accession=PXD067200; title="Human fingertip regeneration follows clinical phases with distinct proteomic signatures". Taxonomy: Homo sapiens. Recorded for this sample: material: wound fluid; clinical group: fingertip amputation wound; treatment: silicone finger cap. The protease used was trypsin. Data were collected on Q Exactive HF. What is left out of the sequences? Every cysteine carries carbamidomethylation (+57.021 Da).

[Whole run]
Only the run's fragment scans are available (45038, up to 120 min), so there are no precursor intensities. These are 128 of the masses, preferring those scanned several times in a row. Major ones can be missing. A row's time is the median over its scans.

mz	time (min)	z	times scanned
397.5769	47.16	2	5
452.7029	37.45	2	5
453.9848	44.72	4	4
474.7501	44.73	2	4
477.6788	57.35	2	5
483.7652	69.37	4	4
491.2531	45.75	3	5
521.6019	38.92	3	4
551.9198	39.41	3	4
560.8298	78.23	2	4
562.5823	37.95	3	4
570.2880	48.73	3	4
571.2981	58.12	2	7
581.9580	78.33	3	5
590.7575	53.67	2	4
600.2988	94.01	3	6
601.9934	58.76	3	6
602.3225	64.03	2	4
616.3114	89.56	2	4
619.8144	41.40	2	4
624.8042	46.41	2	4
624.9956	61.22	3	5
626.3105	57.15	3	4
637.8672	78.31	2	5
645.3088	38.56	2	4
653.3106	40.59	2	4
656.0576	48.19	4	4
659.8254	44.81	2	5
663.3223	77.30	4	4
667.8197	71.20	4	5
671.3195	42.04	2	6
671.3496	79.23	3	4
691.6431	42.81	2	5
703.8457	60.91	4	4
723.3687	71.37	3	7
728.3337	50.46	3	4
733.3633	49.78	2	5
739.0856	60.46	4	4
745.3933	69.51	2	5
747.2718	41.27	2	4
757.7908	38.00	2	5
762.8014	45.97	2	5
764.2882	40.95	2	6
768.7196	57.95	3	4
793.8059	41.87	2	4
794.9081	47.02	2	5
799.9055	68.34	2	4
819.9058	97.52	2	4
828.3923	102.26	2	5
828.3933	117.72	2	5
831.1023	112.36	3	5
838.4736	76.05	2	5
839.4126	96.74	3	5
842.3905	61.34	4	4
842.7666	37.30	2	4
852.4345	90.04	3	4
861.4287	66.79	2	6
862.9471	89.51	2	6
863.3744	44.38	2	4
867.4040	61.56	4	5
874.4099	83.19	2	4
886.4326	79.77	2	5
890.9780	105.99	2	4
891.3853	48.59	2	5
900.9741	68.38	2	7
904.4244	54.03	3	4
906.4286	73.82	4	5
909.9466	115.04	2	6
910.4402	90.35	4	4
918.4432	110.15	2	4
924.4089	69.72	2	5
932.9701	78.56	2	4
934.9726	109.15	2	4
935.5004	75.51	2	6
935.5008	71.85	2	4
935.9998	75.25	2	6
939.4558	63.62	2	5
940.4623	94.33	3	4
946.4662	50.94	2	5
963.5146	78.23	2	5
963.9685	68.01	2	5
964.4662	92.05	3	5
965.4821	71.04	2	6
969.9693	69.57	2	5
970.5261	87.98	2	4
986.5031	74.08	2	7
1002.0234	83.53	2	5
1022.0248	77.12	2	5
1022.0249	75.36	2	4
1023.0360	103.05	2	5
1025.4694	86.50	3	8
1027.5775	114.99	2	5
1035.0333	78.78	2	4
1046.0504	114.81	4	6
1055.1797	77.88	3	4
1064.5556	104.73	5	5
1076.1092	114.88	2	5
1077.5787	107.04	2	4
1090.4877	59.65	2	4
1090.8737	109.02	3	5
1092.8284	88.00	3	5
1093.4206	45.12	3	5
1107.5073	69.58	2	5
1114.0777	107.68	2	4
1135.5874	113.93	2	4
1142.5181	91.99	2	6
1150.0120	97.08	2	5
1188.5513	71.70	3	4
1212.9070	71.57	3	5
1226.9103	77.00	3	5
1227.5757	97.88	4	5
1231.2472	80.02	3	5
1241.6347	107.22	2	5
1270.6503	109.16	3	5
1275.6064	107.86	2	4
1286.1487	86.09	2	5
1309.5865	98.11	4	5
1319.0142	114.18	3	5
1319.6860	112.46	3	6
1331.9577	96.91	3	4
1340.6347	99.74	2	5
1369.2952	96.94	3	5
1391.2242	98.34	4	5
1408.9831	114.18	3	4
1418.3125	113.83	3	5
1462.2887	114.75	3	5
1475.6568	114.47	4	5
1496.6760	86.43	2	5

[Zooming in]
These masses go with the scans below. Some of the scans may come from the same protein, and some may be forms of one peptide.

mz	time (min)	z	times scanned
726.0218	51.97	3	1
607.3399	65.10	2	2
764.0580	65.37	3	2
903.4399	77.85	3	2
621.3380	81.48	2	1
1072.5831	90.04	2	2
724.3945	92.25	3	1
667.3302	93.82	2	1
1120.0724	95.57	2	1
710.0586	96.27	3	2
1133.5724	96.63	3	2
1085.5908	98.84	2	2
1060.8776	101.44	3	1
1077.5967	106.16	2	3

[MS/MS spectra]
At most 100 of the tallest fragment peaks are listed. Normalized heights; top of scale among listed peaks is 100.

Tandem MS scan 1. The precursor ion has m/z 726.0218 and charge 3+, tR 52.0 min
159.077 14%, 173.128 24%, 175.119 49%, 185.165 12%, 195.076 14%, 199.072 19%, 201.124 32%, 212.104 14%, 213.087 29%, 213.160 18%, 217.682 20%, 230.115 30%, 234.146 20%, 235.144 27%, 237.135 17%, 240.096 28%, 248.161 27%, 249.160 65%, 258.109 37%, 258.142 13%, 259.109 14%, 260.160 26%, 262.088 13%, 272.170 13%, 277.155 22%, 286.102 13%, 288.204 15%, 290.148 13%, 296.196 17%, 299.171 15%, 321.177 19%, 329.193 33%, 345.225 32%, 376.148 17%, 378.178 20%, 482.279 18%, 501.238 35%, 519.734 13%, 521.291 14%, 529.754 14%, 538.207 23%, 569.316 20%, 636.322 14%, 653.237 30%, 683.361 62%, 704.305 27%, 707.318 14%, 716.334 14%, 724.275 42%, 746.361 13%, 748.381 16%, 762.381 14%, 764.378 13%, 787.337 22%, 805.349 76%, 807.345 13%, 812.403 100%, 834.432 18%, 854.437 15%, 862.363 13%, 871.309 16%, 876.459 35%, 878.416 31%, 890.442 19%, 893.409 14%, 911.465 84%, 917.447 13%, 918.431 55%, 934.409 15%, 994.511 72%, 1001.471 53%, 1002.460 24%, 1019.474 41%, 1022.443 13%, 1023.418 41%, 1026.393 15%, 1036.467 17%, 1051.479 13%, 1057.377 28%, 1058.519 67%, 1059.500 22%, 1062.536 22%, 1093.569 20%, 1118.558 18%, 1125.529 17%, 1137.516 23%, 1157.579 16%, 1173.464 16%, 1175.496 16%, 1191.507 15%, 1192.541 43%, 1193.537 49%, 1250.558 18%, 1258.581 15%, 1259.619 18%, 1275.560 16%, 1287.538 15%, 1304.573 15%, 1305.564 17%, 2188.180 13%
Putative peptide: M(ox)RPSTDTITVM(ox)VENSHGLR [secure]
Ions assigned:
y1	175.12
y2	288.20
y3	345.23
y4	482.28
y5	569.32
y6	683.36
y7	812.40
y8	911.47
y9	1058.52
y9++	529.75
y10	1157.58
b6	704.31
b7	805.35
b8	918.43
b9	1019.47
b10	1118.56
b18++	1001.47
y9-CH4SO	994.51
b7-H2O	787.34
b8-CH4SO	854.44
b9-NH3	1002.46
b9-H2O++	501.24
a8	890.44

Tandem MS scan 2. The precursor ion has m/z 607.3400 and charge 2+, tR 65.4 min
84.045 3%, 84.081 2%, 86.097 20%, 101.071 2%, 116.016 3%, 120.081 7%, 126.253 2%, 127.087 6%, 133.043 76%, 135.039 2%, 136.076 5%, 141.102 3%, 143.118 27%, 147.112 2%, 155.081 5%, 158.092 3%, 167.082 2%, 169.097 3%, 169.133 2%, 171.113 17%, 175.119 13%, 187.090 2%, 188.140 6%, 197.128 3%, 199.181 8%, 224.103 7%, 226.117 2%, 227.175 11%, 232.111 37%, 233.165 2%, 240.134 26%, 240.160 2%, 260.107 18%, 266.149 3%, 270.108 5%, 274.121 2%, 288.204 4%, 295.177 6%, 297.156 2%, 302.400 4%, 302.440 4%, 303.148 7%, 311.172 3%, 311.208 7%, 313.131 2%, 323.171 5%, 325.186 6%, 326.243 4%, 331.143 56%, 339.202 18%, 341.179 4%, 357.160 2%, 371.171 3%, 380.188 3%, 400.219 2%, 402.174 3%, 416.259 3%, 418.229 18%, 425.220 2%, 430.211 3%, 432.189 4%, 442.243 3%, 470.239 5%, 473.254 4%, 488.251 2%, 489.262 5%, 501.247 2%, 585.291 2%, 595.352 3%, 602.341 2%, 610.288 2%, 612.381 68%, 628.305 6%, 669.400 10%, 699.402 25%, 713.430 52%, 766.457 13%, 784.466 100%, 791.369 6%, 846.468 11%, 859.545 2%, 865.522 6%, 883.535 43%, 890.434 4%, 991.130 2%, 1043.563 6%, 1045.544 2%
Putative peptide: GLCVATPVQLR [secure]
Ions assigned:
y1	175.12
y2	288.20
y3	416.26
y5	612.38
y6	713.43
y7	784.47
y8	883.54
y9	1043.56
b2	171.11
b3	331.14
b4	430.21
b5	501.25
y1-NH3	158.09
y5-NH3	595.35
y7-H2O	766.46
y8-H2O	865.52
b3-H2O	313.13
a2	143.12
a3	303.15
a5	473.25
internal PV-CO	169.13
internal PV	197.13
internal CV-CO	232.11
internal CV	260.11
internal LC	274.12
internal PVQ	325.19
internal CVAT	432.19
immonium Q-NH3	84.05
immonium L/I	86.10
immonium Q	101.07
immonium C(cam)	133.04

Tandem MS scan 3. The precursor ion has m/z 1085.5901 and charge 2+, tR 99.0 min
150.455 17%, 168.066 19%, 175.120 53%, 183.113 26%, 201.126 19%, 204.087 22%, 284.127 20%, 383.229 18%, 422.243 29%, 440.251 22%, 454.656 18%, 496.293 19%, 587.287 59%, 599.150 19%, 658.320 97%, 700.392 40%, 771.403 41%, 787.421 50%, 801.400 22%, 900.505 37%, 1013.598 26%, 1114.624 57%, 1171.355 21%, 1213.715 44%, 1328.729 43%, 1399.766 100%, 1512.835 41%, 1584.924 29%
Putative peptide: (+26)-VGLSGM(ox)AIADVTLLSGFHALR [probable]
Ions assigned:
y1	175.12
y4	496.29
y6	700.39
y7	787.42
y8	900.51
y9	1013.60
y10	1114.62
y11	1213.72
y12	1328.73
y13	1399.77
y14	1512.84
b2	183.11
b4	383.23
b5	440.25
b6	587.29
b7	658.32
b8	771.40
b5-H2O	422.24

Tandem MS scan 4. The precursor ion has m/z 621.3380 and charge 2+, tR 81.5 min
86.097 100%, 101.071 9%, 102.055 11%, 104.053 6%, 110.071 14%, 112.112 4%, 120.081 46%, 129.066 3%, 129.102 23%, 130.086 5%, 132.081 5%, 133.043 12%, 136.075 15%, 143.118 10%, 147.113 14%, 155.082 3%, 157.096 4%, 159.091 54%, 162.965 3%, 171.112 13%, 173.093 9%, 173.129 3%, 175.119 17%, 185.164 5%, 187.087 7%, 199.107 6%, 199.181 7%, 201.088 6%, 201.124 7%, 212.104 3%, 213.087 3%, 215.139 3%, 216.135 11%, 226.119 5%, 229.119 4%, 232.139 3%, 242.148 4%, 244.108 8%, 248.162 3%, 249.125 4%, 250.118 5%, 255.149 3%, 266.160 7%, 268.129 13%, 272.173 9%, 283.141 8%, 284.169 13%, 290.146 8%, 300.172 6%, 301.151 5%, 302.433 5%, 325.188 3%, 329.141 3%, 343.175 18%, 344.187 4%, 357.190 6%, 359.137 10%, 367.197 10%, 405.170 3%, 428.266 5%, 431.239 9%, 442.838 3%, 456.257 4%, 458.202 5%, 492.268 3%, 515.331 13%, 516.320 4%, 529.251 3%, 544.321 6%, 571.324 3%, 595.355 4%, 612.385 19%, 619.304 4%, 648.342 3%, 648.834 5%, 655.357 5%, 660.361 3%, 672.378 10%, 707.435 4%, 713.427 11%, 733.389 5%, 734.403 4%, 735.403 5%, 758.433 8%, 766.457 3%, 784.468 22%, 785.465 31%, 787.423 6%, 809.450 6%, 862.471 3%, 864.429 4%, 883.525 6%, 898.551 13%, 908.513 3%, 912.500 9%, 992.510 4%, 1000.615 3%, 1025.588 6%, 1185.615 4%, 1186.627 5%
Relative to scan 2, this peptide measures about 28.00 Da heavier. Shared peaks include scan 2's y1, y5, y6, y7 and y8. Moved by the same mass: scan 2's b2 to 199.11, b3 to 359.14, b4 to 458.20, b5 to 529.25.
Putative peptide: (fo)-GLCVATPVQLR [probable]
Ions assigned:
y1	175.12
y4	515.33
y5	612.39
y6	713.43
y7	784.47
y8	883.53
b2	199.11
b3	359.14
b4	458.20
b5	529.25
y5-NH3	595.36
y7-H2O	766.46
a2	171.11
internal PVQ	325.19
immonium L/I	86.10
immonium Q	101.07
immonium C(cam)	133.04

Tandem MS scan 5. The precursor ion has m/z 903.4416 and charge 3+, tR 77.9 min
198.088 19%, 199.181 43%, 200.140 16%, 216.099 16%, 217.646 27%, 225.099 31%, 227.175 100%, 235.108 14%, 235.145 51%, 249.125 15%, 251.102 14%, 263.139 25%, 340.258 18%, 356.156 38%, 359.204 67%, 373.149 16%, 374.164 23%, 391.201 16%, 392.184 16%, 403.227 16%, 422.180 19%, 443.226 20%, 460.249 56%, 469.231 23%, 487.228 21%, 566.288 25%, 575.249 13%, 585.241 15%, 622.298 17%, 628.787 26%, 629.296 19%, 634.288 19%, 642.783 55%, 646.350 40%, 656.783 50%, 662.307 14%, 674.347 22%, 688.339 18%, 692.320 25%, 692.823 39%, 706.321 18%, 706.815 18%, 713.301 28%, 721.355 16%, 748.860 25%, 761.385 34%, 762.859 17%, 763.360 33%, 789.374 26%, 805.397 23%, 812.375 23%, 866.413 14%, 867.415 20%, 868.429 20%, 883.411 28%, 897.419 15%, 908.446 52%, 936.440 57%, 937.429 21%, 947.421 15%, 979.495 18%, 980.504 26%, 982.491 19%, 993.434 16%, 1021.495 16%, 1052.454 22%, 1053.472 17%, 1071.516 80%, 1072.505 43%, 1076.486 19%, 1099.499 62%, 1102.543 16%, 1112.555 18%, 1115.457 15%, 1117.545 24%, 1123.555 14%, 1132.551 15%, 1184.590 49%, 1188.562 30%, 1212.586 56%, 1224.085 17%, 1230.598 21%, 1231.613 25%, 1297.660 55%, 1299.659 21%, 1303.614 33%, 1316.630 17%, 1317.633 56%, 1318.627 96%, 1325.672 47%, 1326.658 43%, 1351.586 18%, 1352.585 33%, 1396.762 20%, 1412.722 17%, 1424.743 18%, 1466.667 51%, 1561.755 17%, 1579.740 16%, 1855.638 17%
Putative peptide: YVSHFETEGPHVLLYFDS(fo)VPTSR [favoured]
Ions assigned:
y4	460.25
y6	674.35
y7	789.37
y8	936.44
y9	1099.50
y10	1212.59
y11	1325.67
y12	1424.74
b2	263.14
b4	487.23
b5	634.29
b8	993.43
b11++	642.78
b12++	692.32
b13++	748.86
b14++	805.40
b21++	1224.09
y4-NH3	443.23
y19-H2O++	1102.54
a2	235.15
precursor-H2O+++	897.42
b12++ iso1	692.82

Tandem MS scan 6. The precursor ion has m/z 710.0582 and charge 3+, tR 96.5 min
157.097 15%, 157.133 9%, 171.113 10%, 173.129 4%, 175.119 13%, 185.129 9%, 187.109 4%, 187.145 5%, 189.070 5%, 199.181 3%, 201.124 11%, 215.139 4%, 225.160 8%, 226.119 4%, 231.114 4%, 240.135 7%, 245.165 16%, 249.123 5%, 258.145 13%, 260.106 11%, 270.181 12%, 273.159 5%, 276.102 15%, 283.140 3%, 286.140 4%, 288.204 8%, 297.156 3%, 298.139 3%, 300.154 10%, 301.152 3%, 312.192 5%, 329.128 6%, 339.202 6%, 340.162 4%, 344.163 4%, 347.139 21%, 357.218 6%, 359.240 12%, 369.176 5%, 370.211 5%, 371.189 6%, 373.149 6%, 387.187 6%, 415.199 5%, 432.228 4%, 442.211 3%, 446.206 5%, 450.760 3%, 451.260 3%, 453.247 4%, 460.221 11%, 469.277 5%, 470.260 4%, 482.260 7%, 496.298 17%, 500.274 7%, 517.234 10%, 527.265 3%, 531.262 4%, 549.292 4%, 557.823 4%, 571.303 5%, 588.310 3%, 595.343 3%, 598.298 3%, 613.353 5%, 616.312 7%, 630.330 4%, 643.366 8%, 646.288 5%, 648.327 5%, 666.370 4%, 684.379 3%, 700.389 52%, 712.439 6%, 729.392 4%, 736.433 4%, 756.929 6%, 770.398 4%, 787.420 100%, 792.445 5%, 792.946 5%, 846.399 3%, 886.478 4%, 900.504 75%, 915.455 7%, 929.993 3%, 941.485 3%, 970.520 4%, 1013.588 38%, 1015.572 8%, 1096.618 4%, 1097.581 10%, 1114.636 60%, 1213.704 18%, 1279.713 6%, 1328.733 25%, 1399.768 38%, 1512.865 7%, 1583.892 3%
Against scan 3, this peptide measures about 42.01 Da lighter. Recurring here: that scan's y7, y8, y9, y10, y11, y12, y13 and y14. Moved by the same mass: scan 3's b7 to 616.31, b8 to 729.39.
Putative peptide: VGLSGMAIADVTLLSGFHALR [secure]
Ions assigned:
y1	175.12
y2	288.20
y3	359.24
y4	496.30
y5	643.37
y6	700.39
y7	787.42
y8	900.50
y8++	450.76
y9	1013.59
y10	1114.64
y10++	557.82
y11	1213.70
y12	1328.73
y13	1399.77
y14	1512.87
y14++	756.93
y15	1583.89
y15++	792.45
y17++	886.48
y18++	929.99
b2	157.10
b3	270.18
b7	616.31
b8	729.39
b10	915.46
y7-NH3	770.40
y10-H2O	1096.62
b4-H2O	339.20
b6-H2O	527.27
b7-H2O	598.30
internal AI-CO	157.13
internal GL	171.11
internal LS-CO	173.13
internal AI	185.13
internal TL-CO	187.15
internal GM	189.07
internal LS	201.12
internal TL	215.14
internal GLS-H2O	240.14
internal GLS	258.15
internal GMA	260.11
internal SGM	276.10
internal ADV	286.14
internal IAD	300.15
internal SGMA	347.14
internal ADVT	387.19
y8++ iso1	451.26
y15++ iso1	792.95

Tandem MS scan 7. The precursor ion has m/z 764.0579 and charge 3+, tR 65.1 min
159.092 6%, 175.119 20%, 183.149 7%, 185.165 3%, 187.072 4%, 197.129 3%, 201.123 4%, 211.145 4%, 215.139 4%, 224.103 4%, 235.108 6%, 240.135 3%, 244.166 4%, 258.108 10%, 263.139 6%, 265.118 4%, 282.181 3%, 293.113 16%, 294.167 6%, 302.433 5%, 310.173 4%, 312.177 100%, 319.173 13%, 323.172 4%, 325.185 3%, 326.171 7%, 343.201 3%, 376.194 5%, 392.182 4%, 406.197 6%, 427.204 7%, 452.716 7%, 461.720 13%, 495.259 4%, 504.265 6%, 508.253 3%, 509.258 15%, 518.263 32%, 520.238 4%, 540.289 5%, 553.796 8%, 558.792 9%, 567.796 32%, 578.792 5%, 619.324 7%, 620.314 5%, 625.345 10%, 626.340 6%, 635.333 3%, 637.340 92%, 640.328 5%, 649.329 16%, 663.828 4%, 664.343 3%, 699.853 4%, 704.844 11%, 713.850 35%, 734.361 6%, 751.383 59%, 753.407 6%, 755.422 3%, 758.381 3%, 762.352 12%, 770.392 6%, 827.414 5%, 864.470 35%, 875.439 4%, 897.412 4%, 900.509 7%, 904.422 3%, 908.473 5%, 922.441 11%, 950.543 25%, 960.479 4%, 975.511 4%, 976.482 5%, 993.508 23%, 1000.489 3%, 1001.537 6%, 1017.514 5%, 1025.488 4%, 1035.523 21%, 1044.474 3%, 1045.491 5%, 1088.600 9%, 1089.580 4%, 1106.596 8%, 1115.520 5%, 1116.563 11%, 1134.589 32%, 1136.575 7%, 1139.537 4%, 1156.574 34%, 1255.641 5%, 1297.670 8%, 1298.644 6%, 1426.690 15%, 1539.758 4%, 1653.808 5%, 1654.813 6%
Putative peptide: EGAIHREELVYELNPLDHR [secure]
Ions assigned:
y1	175.12
y2	312.18
y3	427.20
y4	540.29
y5	637.34
y5++	319.17
y6	751.38
y6++	376.19
y7	864.47
y8	993.51
y9	1156.57
y9++	578.79
y10	1255.64
y15++	960.48
b2	187.07
b3	258.11
b5	508.25
b6	664.34
b8	922.44
b8++	461.72
b9	1035.52
b9++	518.26
b10	1134.59
b10++	567.80
b11++	649.33
b12	1426.69
b12++	713.85
b13	1539.76
b13++	770.39
b14	1653.81
b14++	827.41
y2-H2O	294.17
y5-H2O	619.32
y5-NH3	620.31
y5-H2O++	310.17
y6-NH3	734.36
y8-H2O	975.51
y8-NH3	976.48
y9-NH3	1139.54
b8-H2O	904.42
b8-H2O++	452.72
b9-H2O	1017.51
b9-H2O++	509.26
b10-H2O	1116.56
b10-H2O++	558.79
b11-H2O++	640.33
b12-H2O++	704.84
a10	1106.60
precursor-NH3+++	758.38
internal PL-CO	183.15
internal PL	211.15
internal VY	263.14
internal YE-CO	265.12
internal YE	293.11
internal LNP	325.19
internal PLD	326.17
internal VYE	392.18
internal YEL	406.20
internal YELN	520.24
b14 iso1	1654.81

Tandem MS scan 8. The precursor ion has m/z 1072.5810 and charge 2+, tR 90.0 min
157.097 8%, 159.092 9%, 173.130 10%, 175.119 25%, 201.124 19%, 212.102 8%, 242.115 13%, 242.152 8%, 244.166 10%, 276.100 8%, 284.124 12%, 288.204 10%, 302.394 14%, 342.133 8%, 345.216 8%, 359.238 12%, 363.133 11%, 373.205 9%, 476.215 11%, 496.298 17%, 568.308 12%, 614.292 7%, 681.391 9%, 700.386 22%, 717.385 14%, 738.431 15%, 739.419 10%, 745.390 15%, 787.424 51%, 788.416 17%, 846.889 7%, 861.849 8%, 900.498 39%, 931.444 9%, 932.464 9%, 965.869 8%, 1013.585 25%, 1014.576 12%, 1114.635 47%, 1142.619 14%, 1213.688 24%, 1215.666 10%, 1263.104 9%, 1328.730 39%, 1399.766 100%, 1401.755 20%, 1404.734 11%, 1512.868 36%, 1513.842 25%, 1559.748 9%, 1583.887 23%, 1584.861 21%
Relative to scan 6, the neutral mass is about 15.99 Da heavier. The peaks in common include scan 6's y6, y7, y8, y9, y10, y12, y13 and y15. Shifted by that mass: scan 6's b8 to 745.39, b10 to 931.44.
Putative peptide: VGLSGM(ox)AIADVTLLSGFHALR [secure]
Ions assigned:
y1	175.12
y2	288.20
y3	359.24
y4	496.30
y6	700.39
y7	787.42
y8	900.50
y9	1013.59
y10	1114.64
y12	1328.73
y13	1399.77
y15	1583.89
b2	157.10
b8	745.39
b10	931.44
b7-CH4SO	568.31
b7-H2O	614.29
b8-CH4SO	681.39
b17-CH4SO	1584.86
internal LS	201.12
internal GM(ox)A	276.10
internal SGM(ox)A	363.13

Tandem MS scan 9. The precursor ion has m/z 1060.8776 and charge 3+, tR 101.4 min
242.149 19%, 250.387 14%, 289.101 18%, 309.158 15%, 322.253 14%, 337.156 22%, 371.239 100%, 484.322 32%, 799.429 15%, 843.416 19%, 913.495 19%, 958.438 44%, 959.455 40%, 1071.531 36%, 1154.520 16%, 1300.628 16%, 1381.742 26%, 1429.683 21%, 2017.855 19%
Putative peptide: DKGQAGLQ(deam)RALEILQEEDLIDEDDIPVR isolated at M+1 [outside chance] / DKGQ(deam)AGLQRALEILQEEDLIDEDDIPVR isolated at M+1 [outside chance]
Ions assigned, assuming the first:
y3	371.24
y4	484.32
y7	843.42
y8	958.44
y9	1071.53
b13	1381.74
internal LQ	242.15

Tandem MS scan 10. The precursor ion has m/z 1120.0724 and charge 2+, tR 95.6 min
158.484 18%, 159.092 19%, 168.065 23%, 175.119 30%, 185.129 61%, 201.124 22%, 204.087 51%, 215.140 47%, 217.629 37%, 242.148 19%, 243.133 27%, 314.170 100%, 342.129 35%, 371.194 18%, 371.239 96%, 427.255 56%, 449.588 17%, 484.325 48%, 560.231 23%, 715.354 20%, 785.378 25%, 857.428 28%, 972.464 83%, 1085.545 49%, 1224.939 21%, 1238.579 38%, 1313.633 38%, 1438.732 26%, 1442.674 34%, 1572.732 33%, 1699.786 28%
Putative peptide: ALEILQEEDLIDE(me)DDIPVR [uncertain] / ALEILQEEDLIDED(me)DIPVR [outside chance] / ALEILQEEDLIDEDD(me)IPVR [outside chance]
Ions assigned, assuming the first:
y1	175.12
y3	371.24
y4	484.33
y7	857.43
y8	972.46
y9	1085.55
y11	1313.63
y12	1442.67
y14	1699.79
b2	185.13
b3	314.17
b4	427.26
internal LE-CO	215.14
internal LQ	242.15
internal LE	243.13
internal LQE	371.19

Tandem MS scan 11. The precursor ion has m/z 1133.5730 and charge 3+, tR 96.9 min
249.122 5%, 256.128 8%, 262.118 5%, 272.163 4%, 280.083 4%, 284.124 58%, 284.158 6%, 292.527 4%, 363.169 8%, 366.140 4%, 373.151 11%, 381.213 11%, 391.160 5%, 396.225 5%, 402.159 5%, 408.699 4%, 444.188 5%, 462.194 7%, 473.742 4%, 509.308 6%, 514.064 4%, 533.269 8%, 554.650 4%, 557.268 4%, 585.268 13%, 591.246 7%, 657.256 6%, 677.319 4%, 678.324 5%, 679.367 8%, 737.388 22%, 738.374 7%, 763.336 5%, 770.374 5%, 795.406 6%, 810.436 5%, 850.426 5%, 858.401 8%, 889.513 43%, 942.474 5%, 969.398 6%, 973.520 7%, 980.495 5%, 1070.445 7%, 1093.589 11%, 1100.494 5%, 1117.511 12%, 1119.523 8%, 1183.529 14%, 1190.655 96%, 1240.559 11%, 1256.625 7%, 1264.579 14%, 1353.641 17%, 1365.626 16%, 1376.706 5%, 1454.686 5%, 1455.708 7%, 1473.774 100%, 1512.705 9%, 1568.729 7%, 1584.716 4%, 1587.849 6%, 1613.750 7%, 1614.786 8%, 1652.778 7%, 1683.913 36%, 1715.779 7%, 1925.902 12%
Putative peptide: SQGEKEM(ox)YTLGITNFPIPGEPGFPLNAIYAK [secure]
Ions assigned:
y3	381.21
y6	679.37
y8	889.51
y10	1093.59
y11	1190.66
y13	1376.71
y14	1473.77
y14++	737.39
y16	1683.91
b4	402.16
b8	969.40
b9	1070.45
b10	1183.53
b11	1240.56
b12	1353.64
b12++	677.32
b13	1454.69
b14	1568.73
b15	1715.78
b15++	858.40
b17	1925.90
internal NF	262.12
internal PGE	284.12
internal TNF	363.17
internal PLNA	396.23
internal PLNAI	509.31
internal PGEPGF	585.27

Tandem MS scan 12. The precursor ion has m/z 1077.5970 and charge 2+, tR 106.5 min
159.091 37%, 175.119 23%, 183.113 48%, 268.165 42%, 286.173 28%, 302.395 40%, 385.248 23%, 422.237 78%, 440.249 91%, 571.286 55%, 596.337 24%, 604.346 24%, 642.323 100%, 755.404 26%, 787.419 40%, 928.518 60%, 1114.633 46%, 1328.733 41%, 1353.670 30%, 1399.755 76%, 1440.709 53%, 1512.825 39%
Putative peptide: (+26)-VGLSGMAIADVTLLSGFHALR [uncertain]
Ions assigned:
y1	175.12
y7	787.42
y10	1114.63
y12	1328.73
y13	1399.76
y14	1512.83
b2	183.11
b5	440.25
b6	571.29
b7	642.32
b8	755.40
b5-H2O	422.24

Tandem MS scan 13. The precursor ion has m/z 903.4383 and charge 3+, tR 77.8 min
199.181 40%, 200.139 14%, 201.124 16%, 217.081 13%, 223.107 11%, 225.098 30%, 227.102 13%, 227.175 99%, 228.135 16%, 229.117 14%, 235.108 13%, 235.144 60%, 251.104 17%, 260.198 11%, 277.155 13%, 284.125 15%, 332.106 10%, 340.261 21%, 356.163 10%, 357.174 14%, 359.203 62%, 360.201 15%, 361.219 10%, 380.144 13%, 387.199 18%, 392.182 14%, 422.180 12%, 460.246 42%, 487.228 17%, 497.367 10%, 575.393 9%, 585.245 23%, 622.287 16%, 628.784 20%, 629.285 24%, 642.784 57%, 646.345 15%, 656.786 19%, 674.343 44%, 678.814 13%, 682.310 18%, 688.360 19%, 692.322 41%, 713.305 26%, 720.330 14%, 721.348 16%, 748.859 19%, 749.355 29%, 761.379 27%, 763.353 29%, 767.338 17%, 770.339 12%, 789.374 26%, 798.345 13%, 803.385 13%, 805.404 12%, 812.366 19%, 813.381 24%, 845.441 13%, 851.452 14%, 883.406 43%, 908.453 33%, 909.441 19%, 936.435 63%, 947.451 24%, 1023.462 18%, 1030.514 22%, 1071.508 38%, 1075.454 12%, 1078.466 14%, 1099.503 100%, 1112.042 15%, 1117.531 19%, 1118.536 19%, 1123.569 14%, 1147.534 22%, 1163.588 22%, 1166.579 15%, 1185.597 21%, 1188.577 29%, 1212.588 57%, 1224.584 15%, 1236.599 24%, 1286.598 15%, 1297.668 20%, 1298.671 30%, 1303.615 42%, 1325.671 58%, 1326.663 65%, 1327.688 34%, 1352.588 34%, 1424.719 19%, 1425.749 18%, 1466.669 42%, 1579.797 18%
Putative peptide: YVSHFETEGPHVLLYFDS(fo)VPTSR [outside chance]
Ions assigned:
y4	460.25
y6	674.34
y7	789.37
y8	936.44
y9	1099.50
y10	1212.59
y11	1325.67
y12	1424.72
b4	487.23
b6	763.35
b11++	642.78
b12++	692.32
b13++	748.86
b14++	805.40
a2	235.14
internal EGP	284.13
b13++ iso1	749.36

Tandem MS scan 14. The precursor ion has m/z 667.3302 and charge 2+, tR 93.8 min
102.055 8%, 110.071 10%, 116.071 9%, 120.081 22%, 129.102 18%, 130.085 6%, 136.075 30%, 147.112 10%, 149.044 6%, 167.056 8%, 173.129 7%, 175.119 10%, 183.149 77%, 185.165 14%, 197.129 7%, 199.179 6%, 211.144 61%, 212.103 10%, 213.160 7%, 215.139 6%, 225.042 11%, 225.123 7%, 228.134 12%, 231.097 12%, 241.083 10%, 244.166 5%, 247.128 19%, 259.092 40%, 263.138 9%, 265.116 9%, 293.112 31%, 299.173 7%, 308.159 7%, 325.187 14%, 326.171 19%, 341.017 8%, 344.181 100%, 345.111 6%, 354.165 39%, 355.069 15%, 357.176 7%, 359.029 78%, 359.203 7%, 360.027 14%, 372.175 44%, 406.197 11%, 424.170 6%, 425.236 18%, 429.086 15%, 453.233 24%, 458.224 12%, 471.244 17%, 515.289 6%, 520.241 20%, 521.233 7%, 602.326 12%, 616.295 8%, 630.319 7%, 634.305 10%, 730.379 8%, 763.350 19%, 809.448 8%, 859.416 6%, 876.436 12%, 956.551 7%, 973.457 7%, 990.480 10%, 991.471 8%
Putative peptide: EELVYELNPLD [secure]
Ions assigned:
y2	247.13
y3	344.18
y4	458.22
b2	259.09
b3	372.18
b4	471.24
b5	634.31
b6	763.35
b7	876.44
b8	990.48
y3-H2O	326.17
b2-H2O	241.08
b3-H2O	354.17
b4-H2O	453.23
b5-H2O	616.30
b8-NH3	973.46
a1	102.06
a2	231.10
internal LNP	325.19
internal ELN	357.18
internal YEL	406.20
internal YELN	520.24
immonium Y	136.08

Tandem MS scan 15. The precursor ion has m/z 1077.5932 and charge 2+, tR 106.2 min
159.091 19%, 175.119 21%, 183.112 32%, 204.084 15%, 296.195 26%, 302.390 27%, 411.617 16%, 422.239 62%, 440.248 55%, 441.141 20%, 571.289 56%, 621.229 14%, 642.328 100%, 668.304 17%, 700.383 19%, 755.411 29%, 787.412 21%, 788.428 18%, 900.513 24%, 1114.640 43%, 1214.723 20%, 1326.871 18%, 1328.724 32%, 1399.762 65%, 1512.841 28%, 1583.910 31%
Relative to scan 3, the neutral mass is about 15.99 Da lighter. Recurring here: that scan's y1, y6, y7, y8, y10, y12, y13 and y14. Shifted by that mass: that scan's b6 to 571.29, b7 to 642.33, b8 to 755.41.
Putative peptide: (+26)-VGLSGMAIADVTLLSGFHALR [probable]
Ions assigned:
y1	175.12
y6	700.38
y7	787.41
y8	900.51
y10	1114.64
y12	1328.72
y13	1399.76
y14	1512.84
y15	1583.91
b2	183.11
b3	296.20
b5	440.25
b6	571.29
b7	642.33
b8	755.41
b5-H2O	422.24

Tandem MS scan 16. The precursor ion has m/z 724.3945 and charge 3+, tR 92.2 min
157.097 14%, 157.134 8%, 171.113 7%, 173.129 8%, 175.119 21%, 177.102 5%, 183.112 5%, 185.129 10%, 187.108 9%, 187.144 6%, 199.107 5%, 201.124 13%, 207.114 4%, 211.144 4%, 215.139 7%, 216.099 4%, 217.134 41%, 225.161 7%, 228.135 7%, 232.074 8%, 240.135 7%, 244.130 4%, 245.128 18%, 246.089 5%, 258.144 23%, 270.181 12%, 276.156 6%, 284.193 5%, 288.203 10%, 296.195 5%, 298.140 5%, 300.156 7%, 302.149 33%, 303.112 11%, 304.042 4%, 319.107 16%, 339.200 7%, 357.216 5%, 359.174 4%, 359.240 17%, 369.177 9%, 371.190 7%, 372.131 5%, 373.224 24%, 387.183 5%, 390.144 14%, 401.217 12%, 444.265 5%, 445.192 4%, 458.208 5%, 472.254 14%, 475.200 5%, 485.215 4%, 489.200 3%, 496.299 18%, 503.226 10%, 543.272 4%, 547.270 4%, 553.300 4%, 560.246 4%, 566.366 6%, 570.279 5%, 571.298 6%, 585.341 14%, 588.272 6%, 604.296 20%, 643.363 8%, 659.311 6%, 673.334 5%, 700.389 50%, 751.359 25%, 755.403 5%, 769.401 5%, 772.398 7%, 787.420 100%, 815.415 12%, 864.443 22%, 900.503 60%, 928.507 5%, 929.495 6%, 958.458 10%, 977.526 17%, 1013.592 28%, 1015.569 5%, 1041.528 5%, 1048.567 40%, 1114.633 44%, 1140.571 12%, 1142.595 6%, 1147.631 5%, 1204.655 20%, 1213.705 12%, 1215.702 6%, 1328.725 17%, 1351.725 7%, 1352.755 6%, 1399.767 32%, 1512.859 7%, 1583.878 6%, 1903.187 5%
Putative peptide: not identified

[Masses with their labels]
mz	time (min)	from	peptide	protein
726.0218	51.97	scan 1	M(ox)RPSTDTITVM(ox)VENSHGLR	C4B (or a close relative)
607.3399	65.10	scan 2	GLCVATPVQLR	C4B (or a close relative)
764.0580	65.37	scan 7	EGAIHREELVYELNPLDHR	C4B (or a close relative)
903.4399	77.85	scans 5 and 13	YVSHFETEGPHVLLYFDS(fo)VPTSR (uncertain)	C4B (or a close relative), if the peptide is right
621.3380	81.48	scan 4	(fo)-GLCVATPVQLR	C4B (or a close relative)
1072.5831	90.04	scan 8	VGLSGM(ox)AIADVTLLSGFHALR	C4B (or a close relative)
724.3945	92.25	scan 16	unassigned	-
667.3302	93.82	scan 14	EELVYELNPLD	C4B (or a close relative)
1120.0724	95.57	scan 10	ALEILQEEDLIDE(me)DDIPVR (site uncertain)	C4B (or a close relative)
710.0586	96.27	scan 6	VGLSGMAIADVTLLSGFHALR	C4B (or a close relative)
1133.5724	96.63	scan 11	SQGEKEM(ox)YTLGITNFPIPGEPGFPLNAIYAK	ARPC3
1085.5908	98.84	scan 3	(+26)-VGLSGM(ox)AIADVTLLSGFHALR	C4B (or a close relative)
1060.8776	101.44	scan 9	DKGQAGLQ(deam)RALEILQEEDLIDEDDIPVR isolated at M+1 (only a guess)	C4B (or a close relative), if the peptide is right
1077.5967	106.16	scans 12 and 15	(+26)-VGLSGMAIADVTLLSGFHALR	C4B (or a close relative)

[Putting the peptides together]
- Scans 1, 2, 3, 4, 6, 7, 8, 10, 14 and 15: 6 peptides of Complement C4-B (C4B, P0C0L5). These scans cover residues 167-185, 757-775, 818-828, 936-954 and 1478-1498 of its 1744 residues. Each could also come from a close relative. Scans 5, 9, 12 and 13 may belong here too.